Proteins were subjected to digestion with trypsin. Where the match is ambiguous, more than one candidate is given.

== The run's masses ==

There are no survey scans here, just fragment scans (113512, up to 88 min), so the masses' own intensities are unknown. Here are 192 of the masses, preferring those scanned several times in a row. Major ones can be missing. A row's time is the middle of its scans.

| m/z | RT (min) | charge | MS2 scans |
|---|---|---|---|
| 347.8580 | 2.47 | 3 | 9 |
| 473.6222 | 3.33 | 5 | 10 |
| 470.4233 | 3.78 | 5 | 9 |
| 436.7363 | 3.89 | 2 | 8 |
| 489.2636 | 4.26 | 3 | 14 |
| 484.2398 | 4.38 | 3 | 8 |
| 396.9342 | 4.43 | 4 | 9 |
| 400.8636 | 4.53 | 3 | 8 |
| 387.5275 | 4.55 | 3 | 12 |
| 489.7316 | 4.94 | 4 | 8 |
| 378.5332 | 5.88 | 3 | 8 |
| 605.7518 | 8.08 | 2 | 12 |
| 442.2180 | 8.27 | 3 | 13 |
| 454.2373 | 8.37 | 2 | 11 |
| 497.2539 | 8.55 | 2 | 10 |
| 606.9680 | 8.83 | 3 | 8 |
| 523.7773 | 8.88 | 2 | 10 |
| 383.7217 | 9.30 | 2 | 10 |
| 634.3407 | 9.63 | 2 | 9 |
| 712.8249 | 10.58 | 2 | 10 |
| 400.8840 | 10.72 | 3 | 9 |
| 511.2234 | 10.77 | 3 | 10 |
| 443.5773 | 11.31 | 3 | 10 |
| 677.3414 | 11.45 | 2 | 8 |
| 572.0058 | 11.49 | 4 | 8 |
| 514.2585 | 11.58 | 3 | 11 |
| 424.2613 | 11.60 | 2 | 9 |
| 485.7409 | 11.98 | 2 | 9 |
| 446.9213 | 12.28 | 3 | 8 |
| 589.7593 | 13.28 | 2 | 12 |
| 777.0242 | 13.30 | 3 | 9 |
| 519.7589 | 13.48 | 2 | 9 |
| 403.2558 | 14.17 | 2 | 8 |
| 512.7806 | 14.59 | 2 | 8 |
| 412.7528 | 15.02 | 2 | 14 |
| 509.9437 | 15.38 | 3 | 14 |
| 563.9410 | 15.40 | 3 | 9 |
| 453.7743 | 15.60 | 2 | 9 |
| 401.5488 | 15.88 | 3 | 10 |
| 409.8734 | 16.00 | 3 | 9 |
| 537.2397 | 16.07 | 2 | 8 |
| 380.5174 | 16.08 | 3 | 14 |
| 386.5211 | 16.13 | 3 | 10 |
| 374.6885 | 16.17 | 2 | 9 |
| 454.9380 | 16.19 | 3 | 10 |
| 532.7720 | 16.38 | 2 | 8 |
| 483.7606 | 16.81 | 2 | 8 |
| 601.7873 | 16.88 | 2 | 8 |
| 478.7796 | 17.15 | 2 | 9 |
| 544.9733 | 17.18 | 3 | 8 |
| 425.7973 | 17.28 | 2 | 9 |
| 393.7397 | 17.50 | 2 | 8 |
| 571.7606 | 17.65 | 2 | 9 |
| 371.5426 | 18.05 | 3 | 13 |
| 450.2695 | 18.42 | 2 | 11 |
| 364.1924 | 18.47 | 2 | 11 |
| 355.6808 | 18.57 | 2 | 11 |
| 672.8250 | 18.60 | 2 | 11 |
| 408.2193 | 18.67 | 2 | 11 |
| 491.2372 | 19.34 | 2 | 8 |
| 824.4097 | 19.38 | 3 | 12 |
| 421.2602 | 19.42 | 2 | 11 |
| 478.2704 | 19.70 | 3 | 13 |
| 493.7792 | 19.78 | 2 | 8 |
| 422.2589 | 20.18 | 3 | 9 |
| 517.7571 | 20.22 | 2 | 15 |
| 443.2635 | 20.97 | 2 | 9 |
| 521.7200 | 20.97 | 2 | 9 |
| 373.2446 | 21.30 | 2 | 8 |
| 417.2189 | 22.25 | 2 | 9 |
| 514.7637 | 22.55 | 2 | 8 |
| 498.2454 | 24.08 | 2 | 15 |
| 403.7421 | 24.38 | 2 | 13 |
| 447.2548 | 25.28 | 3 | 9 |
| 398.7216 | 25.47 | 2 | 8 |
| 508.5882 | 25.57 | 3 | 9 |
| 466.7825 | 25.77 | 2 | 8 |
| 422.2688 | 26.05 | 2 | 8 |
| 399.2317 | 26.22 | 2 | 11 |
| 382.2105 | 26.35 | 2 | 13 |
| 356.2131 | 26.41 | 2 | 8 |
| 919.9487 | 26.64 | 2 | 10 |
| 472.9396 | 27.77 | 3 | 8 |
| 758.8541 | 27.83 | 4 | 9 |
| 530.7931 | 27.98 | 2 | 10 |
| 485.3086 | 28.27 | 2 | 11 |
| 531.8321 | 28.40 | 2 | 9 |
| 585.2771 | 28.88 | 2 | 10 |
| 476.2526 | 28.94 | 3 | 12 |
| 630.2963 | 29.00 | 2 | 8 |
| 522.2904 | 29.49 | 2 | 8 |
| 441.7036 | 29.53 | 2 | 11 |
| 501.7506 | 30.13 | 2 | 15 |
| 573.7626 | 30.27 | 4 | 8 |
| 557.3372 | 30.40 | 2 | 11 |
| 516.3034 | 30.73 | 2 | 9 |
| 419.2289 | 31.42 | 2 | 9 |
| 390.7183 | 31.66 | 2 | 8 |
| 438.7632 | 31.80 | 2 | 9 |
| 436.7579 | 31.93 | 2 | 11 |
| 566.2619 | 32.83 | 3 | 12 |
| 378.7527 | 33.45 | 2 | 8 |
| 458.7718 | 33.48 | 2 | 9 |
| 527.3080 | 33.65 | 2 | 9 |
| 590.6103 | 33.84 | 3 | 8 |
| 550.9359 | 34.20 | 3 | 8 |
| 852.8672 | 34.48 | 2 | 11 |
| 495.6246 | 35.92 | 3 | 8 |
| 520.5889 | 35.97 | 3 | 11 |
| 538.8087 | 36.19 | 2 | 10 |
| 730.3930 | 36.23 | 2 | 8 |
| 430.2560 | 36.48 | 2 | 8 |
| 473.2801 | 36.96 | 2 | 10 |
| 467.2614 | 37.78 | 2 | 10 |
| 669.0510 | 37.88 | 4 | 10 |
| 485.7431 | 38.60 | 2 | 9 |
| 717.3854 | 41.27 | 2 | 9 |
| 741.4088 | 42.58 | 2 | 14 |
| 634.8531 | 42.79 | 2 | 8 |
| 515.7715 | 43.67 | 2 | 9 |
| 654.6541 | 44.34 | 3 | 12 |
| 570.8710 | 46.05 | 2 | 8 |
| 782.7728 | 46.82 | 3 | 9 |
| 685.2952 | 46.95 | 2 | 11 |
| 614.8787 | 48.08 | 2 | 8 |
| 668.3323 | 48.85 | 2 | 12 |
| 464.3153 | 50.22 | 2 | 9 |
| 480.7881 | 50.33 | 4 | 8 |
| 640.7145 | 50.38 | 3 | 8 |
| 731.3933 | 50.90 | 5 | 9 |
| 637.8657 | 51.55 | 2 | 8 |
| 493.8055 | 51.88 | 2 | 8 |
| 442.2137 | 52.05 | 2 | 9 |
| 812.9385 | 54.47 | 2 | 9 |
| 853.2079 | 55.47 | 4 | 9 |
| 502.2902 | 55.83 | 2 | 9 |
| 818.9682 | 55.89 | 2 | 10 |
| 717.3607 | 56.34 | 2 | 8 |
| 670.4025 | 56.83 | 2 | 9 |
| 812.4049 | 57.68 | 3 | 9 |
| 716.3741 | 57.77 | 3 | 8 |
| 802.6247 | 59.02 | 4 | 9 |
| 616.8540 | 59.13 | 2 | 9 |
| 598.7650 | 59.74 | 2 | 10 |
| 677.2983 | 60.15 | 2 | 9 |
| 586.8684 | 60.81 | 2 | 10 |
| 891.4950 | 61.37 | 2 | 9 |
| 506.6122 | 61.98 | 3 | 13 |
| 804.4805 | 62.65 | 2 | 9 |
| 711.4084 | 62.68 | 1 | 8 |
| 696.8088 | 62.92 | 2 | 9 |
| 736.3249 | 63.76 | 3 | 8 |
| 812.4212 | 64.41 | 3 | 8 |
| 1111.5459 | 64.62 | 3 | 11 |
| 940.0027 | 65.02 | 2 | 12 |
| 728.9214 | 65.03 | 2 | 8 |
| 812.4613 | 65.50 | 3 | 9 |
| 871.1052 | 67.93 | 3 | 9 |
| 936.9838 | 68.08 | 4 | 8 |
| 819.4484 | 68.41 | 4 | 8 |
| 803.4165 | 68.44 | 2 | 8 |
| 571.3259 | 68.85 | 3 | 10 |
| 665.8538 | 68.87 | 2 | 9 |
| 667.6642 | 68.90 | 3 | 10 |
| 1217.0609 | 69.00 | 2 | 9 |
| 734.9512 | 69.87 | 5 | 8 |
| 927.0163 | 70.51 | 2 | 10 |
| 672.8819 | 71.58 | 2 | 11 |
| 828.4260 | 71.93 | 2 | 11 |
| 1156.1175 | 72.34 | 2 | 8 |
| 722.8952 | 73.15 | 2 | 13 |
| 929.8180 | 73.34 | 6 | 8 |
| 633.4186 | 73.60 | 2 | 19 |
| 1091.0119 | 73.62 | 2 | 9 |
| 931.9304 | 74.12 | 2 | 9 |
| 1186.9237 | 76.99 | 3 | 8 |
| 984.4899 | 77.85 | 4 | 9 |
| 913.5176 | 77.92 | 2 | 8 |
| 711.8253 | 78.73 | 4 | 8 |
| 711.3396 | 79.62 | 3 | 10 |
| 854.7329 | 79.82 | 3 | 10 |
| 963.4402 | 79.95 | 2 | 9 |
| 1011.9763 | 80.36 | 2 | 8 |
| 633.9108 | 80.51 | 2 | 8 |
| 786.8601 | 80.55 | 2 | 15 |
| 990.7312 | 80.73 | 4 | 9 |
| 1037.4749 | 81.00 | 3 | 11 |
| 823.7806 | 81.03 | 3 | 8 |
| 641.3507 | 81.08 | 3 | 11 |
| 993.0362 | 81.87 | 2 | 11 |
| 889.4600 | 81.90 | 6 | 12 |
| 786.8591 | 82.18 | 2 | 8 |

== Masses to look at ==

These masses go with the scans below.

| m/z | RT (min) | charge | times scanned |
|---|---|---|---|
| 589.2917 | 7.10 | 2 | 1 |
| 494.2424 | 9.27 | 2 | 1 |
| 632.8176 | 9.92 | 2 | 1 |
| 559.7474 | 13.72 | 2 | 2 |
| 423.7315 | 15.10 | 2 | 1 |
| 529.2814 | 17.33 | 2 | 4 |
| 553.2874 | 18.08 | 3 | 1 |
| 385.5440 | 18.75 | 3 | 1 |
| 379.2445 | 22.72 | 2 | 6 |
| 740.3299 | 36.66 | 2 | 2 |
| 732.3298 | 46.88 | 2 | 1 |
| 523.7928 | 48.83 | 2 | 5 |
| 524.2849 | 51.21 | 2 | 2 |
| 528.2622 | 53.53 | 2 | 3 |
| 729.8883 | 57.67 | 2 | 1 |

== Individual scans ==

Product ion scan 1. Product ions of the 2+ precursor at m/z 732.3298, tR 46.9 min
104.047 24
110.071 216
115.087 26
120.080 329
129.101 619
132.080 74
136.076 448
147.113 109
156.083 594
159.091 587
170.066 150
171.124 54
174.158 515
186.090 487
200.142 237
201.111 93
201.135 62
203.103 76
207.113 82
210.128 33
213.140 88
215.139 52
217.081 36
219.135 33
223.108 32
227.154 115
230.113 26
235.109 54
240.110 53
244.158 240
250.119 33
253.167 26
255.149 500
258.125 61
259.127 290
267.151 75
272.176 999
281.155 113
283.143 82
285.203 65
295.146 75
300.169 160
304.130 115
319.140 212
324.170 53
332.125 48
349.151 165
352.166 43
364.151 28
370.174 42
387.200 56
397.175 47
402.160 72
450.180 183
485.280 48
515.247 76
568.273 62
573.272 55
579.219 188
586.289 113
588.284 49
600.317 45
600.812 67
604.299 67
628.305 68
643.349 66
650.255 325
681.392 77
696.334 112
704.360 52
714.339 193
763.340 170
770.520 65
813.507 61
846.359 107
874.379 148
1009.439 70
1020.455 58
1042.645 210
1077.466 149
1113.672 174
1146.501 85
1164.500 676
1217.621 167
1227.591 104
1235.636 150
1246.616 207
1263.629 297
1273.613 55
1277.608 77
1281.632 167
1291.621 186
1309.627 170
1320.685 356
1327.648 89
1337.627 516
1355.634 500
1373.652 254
Fragment annotation: Imm-H (110.07) | Imm-Y (136.08) | Imm-W (159.09) | a(2) (272.18) | b(2) (300.17) | y(2) (319.14) | int(AEM) (332.13) | b(3) (387.20) | int(SGEQ) (402.16) | y(3) (450.18) | b(5) (573.27) | y(4) (579.22) | y(5) (650.26) | y(6) (763.34) | y(7)-NH3 (874.38) | y(8) (1020.46) | y(9) (1077.47) | y(10)-H2O (1146.50) | y(10) (1164.50) | y(11) (1277.61)
Putative IDs: {"WLSGEQLAEMYH": 0.90}

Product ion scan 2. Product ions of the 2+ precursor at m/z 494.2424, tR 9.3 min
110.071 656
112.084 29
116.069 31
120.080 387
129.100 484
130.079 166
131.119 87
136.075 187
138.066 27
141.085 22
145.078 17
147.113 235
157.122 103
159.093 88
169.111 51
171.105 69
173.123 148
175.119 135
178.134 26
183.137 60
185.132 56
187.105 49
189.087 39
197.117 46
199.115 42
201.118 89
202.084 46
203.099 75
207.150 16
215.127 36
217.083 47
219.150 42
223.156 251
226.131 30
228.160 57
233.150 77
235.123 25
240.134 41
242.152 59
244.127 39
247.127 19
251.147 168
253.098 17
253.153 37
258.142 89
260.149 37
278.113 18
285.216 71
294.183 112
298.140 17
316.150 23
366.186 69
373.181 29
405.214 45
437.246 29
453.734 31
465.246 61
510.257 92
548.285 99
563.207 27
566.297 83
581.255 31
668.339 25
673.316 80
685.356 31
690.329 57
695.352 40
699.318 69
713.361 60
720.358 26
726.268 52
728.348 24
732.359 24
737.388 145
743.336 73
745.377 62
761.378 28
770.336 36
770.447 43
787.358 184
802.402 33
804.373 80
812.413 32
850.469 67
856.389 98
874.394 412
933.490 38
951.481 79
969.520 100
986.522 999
Fragment annotation: Imm-F (120.08) | Imm-Y (136.08) | y(1) (147.11) | y(2) (294.18) | b(3)-NH3 (298.14) | y(3)-H2O (405.21) | y(4) (510.26) | y(5) (673.32) | y(6)-NH3 (770.34) | y(6) (787.36) | y(7)-H2O (856.39) | y(7) (874.39)
Putative IDs: {"ISNYSEFK": 0.99}

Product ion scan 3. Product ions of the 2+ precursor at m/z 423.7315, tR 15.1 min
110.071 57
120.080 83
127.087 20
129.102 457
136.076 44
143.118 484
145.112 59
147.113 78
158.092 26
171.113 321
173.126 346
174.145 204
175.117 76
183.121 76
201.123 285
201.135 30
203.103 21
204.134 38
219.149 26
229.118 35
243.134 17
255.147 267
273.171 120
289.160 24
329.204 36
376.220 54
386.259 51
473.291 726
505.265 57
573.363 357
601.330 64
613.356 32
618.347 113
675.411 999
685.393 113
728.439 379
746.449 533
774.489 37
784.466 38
Fragment annotation: y(1)-H2O (129.10) | y(1) (147.11) | a(2) (201.12) | y(2) (204.13) | b(2) (229.12) | y(4) (376.22) | y(5) (505.27) | y(6) (618.35)
Putative IDs: {"DLLETAGK": 0.85}

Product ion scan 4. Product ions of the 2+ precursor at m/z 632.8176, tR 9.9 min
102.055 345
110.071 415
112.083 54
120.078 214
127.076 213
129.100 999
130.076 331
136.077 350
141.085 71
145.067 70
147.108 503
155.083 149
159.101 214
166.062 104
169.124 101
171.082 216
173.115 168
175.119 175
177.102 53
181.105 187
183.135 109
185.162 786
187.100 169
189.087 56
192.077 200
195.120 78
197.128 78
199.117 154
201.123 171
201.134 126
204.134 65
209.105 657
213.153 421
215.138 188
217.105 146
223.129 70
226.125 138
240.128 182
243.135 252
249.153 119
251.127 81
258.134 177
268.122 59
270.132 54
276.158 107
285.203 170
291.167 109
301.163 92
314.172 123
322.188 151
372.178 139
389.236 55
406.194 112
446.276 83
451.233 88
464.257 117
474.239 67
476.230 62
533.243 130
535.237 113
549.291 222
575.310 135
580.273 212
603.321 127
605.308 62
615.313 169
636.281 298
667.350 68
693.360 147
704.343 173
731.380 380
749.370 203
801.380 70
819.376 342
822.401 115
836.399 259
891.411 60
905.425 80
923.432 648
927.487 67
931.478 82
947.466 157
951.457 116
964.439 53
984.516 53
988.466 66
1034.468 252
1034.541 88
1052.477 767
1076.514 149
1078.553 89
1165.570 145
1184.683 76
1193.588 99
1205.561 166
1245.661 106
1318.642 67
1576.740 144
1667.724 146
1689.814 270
Fragment annotation: Imm-E (102.06) | y(2) (204.13) | y(3) (291.17) | y(4) (406.19) | y(5) (535.24) | y(6) (636.28) | y(7) (749.37) | y(8)-NH3 (819.38) | y(8) (836.40) | y(9)-H2O (905.43) | y(9) (923.43) | y(10)-H2O (1034.47) | y(10) (1052.48) | y(11) (1165.57)
Putative IDs: {"VLESSLTEDSGK": 0.99}

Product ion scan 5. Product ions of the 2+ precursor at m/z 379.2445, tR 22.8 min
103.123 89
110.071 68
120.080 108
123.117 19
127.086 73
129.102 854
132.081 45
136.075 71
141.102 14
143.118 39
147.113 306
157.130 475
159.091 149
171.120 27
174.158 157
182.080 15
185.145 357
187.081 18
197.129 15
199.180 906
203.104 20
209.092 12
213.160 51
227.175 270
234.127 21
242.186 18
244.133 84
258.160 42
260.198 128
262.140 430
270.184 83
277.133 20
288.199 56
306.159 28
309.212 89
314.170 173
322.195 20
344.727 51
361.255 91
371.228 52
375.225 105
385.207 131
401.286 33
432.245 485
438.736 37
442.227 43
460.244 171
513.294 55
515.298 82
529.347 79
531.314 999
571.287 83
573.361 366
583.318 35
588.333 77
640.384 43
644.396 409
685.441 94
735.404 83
Fragment annotation: y(1)-H2O (129.10) | y(1) (147.11) | a(2) (199.18) | int(LV) (213.16) | b(2) (227.18) | y(2) (262.14) | int(LVG) (270.18) | y(3) (375.23) | int(VGLD) (385.21) | y(4) (432.25) | y(5) (531.31) | y(6) (644.40)
Putative IDs: {"LLVGLDK": 0.99}

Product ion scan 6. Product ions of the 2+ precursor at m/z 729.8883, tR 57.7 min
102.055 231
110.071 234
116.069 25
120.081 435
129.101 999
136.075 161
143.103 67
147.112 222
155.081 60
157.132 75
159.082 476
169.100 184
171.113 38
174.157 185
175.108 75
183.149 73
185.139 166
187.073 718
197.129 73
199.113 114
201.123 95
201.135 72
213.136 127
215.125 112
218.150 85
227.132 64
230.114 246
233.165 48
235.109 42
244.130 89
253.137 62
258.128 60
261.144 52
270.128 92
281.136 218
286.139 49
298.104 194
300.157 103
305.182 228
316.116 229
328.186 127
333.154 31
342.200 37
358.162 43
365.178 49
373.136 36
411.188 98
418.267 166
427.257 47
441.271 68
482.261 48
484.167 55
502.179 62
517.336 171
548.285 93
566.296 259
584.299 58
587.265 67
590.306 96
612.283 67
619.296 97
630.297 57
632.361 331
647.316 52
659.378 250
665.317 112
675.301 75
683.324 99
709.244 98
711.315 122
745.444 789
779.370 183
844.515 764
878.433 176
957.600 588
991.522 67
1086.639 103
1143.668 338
Fragment annotation: Imm-E (102.06) | y(1) (147.11) | b(2) (187.07) | y(2)-NH3 (201.12) | y(2) (218.15) | b(3)-H2O (298.10) | int(GEL) (300.16) | y(3) (305.18) | b(3) (316.12) | int(VID) (328.19) | b(4) (373.14) | y(4) (418.27) | int(VIDV) (427.26) | int(LVID) (441.27) | b(5)-H2O (484.17) | b(5) (502.18) | y(5) (517.34) | y(6) (632.36) | y(7) (745.44) | y(8) (844.52) | y(9) (957.60) | y(10) (1086.64) | y(11) (1143.67)
Putative IDs: {"GEEGELVIDVLSAK": 0.99}

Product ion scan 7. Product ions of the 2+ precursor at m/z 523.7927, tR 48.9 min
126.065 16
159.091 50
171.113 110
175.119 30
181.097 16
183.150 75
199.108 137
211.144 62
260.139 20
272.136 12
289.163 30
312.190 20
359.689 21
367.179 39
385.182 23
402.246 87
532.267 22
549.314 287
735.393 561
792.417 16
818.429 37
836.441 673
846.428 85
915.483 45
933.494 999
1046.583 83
Fragment annotation: Imm-W (159.09) | int(PT-CO) (171.11) | y(1) (175.12) | int(PT-H2O) (181.10) | a(2) (183.15) | int(PT) (199.11) | b(2) (211.14) | y(2)-NH3 (272.14) | y(2) (289.16) | b(3) (312.19) | y(5)-NH3++ (359.69) | y(3) (402.25) | y(4) (549.31) | y(5) (735.39) | y(6)-H2O (818.43) | y(6) (836.44) | y(7)-H2O (915.48) | y(7) (933.49) | p (1046.58)
Putative IDs: {"IPTWFLNR": 0.99}

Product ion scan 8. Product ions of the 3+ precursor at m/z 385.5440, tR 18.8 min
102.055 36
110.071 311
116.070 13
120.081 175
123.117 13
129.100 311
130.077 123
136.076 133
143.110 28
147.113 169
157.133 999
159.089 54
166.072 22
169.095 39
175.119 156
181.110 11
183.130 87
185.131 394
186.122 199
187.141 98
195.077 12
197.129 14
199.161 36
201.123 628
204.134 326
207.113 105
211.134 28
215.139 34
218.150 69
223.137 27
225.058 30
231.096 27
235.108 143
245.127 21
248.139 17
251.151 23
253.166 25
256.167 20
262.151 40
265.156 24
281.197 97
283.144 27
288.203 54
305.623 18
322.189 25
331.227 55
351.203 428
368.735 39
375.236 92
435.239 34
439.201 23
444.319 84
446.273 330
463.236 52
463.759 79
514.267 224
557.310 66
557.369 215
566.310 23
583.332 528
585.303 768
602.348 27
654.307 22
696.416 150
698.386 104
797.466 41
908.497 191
Fragment annotation: Imm-E (102.06) | Imm-H (110.07) | y(1) (175.12) | a(2) (201.12) | y(2)-NH3 (245.13) | y(2) (262.15) | int(LHA) (322.19) | y(3) (375.24) | y(4) (446.27) | y(8)++ (463.76) | y(5)-NH3 (566.31) | y(5) (583.33) | y(6) (696.42) | y(7) (797.47) | y(8)-H2O (908.50)
Putative IDs: {"DIETLHALSR": 0.99}
Another precursor seems to contribute: ALAYFGK, 2+, precursor 385.22. Ions: y(1) (147.11) | y(2) (204.13) | b(3) (256.17) | y(3) (351.20) | y(4) (514.27) | y(5) (585.30) | y(6) (698.39)

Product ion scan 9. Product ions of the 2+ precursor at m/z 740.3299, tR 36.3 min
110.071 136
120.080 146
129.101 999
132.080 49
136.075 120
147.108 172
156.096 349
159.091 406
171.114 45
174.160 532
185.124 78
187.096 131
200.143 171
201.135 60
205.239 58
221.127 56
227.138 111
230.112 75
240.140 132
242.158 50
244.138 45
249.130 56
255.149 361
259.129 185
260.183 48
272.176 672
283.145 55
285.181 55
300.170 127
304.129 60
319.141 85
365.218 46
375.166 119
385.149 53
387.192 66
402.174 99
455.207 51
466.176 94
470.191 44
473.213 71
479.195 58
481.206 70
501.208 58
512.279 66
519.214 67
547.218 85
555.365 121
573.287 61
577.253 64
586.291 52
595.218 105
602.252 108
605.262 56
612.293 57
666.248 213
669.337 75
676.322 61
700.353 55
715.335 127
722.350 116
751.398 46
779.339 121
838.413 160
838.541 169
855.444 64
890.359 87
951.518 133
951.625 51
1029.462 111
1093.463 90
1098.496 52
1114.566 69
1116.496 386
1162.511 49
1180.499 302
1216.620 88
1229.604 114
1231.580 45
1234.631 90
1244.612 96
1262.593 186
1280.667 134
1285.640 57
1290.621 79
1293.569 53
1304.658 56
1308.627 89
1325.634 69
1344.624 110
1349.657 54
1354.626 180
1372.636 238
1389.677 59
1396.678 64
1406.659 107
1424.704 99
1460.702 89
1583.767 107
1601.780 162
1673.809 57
Against scan 1, this peptide measures about 16.00 Da heavier. Shared peaks include that scan's b(2) and y(2). Moved by the same mass: scan 1's y(3) to 466.18, y(4) to 595.22, y(5) to 666.25, y(6) to 779.34, y(9) to 1093.46.
Fragment annotation: Imm-H (110.07) | Imm-Y (136.08) | Imm-W (159.09) | a(2) (272.18) | b(2) (300.17) | y(2) (319.14) | y(3)-CH4SO (402.17) | y(3) (466.18) | y(4) (595.22) | y(5)-CH4SO (602.25) | y(5) (666.25) | y(6)-CH4SO (715.34) | y(6) (779.34) | y(7)-NH3 (890.36) | y(9)-CH4SO (1029.46) | y(9) (1093.46) | y(10)-CH4SO (1116.50) | y(10) (1180.50) | y(11) (1293.57)
Putative IDs: {"WLSGEQLAEM[Oxidation]YH": 0.95}

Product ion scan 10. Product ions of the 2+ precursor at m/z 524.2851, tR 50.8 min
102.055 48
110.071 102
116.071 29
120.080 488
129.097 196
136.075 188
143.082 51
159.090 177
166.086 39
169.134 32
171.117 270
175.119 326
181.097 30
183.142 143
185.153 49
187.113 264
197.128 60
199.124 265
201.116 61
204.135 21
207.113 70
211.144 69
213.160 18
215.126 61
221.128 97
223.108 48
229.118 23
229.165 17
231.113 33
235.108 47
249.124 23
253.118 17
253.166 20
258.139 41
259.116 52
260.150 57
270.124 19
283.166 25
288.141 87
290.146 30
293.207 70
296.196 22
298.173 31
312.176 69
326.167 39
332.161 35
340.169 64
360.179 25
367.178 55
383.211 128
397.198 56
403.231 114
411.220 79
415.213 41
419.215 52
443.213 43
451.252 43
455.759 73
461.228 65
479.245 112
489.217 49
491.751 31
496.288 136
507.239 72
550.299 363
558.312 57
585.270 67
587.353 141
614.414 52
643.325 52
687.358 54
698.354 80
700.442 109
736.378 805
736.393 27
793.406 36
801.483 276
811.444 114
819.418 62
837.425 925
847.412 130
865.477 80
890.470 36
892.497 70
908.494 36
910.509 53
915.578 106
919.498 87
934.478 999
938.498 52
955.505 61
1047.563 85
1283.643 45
Relative to scan 7, this peptide measures about 0.98 Da heavier. Recurring here: scan 7's b(2) and y(1). Moved by the same mass: scan 7's y(2) to 290.15, y(3) to 403.23, y(4) to 550.30, y(5) to 736.38, y(6) to 837.43.
Fragment annotation: Imm-F (120.08) | Imm-W (159.09) | y(1) (175.12) | b(2) (211.14) | int(LN[Deamidated]) (229.12) | y(2) (290.15) | y(5)-NH3++ (360.18) | y(3) (403.23) | y(6)++ (419.22) | y(4) (550.30) | y(5) (736.38) | y(6)-H2O (819.42) | y(6) (837.43) | y(7) (934.48) | p (1047.56)
Putative IDs: {"IPTWFLN[Deamidated]R": 0.99}

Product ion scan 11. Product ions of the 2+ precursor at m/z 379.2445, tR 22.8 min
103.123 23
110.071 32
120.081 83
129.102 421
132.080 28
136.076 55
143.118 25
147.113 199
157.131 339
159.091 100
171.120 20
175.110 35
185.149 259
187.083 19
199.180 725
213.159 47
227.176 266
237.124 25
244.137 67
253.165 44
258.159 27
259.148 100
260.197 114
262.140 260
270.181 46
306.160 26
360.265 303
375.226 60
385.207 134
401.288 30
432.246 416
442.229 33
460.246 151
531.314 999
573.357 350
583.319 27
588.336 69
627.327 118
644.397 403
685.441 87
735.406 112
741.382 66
Same precursor as scan 5 and at about the same time. The peaks in common include that scan's b(2), y(1), y(2), y(3), y(4), y(5) and y(6).
Fragment annotation: y(1)-H2O (129.10) | y(1) (147.11) | a(2) (199.18) | int(LV) (213.16) | b(2) (227.18) | y(2) (262.14) | int(LVG) (270.18) | y(3) (375.23) | int(VGLD) (385.21) | y(4) (432.25) | y(5) (531.31) | y(6) (644.40)
Putative IDs: {"LLVGLDK": 0.99}

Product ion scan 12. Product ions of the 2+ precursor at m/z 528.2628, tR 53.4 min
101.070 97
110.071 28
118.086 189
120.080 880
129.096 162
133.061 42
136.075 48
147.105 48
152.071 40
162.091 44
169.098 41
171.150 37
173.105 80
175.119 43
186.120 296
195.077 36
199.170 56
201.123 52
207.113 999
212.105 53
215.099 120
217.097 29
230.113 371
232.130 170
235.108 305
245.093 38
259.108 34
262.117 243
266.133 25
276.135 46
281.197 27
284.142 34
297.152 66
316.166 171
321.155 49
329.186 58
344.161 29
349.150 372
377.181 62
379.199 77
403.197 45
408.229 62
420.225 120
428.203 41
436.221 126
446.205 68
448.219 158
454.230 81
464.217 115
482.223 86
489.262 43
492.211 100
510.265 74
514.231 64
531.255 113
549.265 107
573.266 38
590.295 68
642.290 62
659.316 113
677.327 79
Fragment annotation: Imm-Q (101.07) | y(1) (118.09) | Imm-F (120.08) | int(VT) (201.12) | a(2) (207.11) | y(2)-NH3 (215.10) | b(2)-H2O (217.10) | int(TQ) (230.11) | y(2) (232.13) | b(2) (235.11) | int(FN) (262.12) | int(QF) (276.14) | a(3) (321.16) | b(3) (349.15) | int(TQF) (377.18) | y(3) (379.20) | a(4) (420.23) | b(4) (448.22) | b(5)-H2O (531.26) | b(5) (549.27) | y(5)-H2O (590.30) | b(6)-H2O (659.32) | b(6) (677.33)
Putative IDs: {"SFNVTQFNV": 0.99}

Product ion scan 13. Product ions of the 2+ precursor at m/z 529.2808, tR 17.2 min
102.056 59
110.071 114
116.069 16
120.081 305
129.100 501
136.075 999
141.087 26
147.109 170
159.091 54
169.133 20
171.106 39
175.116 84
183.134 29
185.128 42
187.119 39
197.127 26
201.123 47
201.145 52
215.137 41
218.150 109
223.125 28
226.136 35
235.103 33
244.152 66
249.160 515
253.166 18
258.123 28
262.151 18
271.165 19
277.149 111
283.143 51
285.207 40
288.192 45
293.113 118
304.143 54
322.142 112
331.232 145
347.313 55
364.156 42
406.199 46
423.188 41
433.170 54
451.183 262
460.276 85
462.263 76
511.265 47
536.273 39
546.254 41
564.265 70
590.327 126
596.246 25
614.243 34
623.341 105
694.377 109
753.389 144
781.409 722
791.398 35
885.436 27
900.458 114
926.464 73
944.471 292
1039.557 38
Fragment annotation: Imm-E (102.06) | Imm-Y (136.08) | int(IA) (185.13) | y(2)-NH3 (201.12) | y(2) (218.15) | a(2) (249.16) | int(YE) (293.11) | int(YSA) (322.14) | y(3) (331.23) | int(YEI) (406.20) | int(SAYE) (451.18) | y(4) (460.28) | y(5) (623.34) | y(6) (694.38) | y(7) (781.41) | y(8)-H2O (926.46) | y(8) (944.47)
Putative IDs: {"IYSAYEIAK": 0.99}

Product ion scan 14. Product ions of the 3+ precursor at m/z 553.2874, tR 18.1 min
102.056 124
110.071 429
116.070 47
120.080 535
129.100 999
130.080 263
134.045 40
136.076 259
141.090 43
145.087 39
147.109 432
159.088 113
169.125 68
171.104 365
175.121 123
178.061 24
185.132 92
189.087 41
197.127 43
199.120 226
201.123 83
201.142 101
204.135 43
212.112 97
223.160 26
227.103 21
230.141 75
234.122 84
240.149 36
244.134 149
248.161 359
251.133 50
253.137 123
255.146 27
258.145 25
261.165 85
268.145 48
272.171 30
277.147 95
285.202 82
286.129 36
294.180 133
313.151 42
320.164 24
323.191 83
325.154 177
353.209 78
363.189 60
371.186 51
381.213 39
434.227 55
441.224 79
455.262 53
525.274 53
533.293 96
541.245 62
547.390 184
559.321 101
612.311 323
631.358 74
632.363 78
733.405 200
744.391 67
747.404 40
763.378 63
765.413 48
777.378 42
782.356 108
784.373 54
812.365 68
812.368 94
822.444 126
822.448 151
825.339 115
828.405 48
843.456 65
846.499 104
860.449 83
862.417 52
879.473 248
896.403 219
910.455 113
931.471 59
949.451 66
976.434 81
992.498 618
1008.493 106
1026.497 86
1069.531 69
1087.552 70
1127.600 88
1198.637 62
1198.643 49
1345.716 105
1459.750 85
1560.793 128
Fragment annotation: Imm-H (110.07) | y(2)-NH3++ (116.07) | Imm-F (120.08) | y(2) (248.16) | y(5)-H2O++ (258.15) | b(3) (313.15) | y(3) (363.19) | y(4) (434.23) | y(5) (533.29) | y(6) (632.36) | y(7) (733.41) | a(8) (784.37) | b(8) (812.37) | y(8) (846.50) | b(10)-H2O (1008.49) | b(10) (1026.50) | y(11) (1127.60) | y(12) (1198.64) | y(13) (1345.72) | y(14) (1459.75) | y(15) (1560.79)
Putative IDs: {"PTNFAGSHLTVVADTK": 0.99}

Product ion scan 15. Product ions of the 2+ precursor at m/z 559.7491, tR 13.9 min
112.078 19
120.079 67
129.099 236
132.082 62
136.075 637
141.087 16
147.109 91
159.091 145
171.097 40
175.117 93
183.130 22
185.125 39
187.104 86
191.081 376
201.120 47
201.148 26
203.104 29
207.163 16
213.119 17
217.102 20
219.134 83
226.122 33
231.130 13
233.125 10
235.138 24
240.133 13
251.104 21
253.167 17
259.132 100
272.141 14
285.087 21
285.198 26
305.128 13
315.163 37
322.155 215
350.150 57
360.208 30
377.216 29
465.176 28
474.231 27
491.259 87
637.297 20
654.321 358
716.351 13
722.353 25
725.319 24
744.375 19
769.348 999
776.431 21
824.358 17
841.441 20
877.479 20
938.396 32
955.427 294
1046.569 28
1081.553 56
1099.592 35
Fragment annotation: Imm-Y (136.08) | Imm-W (159.09) | y(1) (175.12) | int(TT) (203.10) | a(2) (322.16) | b(2) (350.15) | y(3) (377.22) | b(3) (465.18) | y(4)-NH3 (474.23) | y(4) (491.26) | y(5)-NH3 (637.30) | y(5) (654.32) | y(6) (769.35) | y(7)-NH3 (938.40) | y(7) (955.43)
Putative IDs: {"YWDYNTTR": 0.99}

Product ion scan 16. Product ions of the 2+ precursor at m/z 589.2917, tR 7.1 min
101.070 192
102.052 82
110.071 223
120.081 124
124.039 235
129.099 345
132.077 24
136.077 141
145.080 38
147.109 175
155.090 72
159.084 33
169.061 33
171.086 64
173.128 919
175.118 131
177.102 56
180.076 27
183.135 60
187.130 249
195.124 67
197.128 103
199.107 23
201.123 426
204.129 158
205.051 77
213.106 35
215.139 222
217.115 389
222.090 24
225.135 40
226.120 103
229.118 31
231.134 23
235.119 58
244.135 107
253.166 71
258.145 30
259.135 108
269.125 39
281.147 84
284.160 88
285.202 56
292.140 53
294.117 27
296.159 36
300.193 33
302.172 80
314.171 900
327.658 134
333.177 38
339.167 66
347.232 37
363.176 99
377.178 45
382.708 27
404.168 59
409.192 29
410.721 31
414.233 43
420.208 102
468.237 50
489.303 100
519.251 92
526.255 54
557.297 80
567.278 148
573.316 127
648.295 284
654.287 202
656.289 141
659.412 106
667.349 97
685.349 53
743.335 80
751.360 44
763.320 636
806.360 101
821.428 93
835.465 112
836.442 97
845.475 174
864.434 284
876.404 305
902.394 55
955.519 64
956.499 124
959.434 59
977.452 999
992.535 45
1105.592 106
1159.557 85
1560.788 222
Fragment annotation: a(2) (173.13) | y(1) (175.12) | b(2) (201.12) | b(3)-H2O (284.16) | b(3) (302.17) | y(4) (519.25) | y(5) (648.30) | y(6) (763.32) | y(7) (876.40) | y(8)-H2O (959.43) | y(8) (977.45)
Putative IDs: {"TVTLDETNER": 0.99}

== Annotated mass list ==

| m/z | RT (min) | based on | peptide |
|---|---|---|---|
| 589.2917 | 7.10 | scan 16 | TVTLDETNER |
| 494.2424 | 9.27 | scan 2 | ISNYSEFK |
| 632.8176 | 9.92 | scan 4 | VLESSLTEDSGK |
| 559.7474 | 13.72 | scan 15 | YWDYNTTR |
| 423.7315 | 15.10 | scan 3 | DLLETAGK |
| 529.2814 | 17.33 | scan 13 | IYSAYEIAK |
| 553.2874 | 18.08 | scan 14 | PTNFAGSHLTVVADTK |
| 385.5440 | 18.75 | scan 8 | DIETLHALSR |
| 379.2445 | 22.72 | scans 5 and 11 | LLVGLDK |
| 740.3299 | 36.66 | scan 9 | WLSGEQLAEM[Oxidation]YH |
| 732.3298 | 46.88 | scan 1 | WLSGEQLAEMYH |
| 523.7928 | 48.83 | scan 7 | IPTWFLNR |
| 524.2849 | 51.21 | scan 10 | IPTWFLN[Deamidated]R |
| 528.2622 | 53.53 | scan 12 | SFNVTQFNV |
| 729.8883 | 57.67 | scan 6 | GEEGELVIDVLSAK |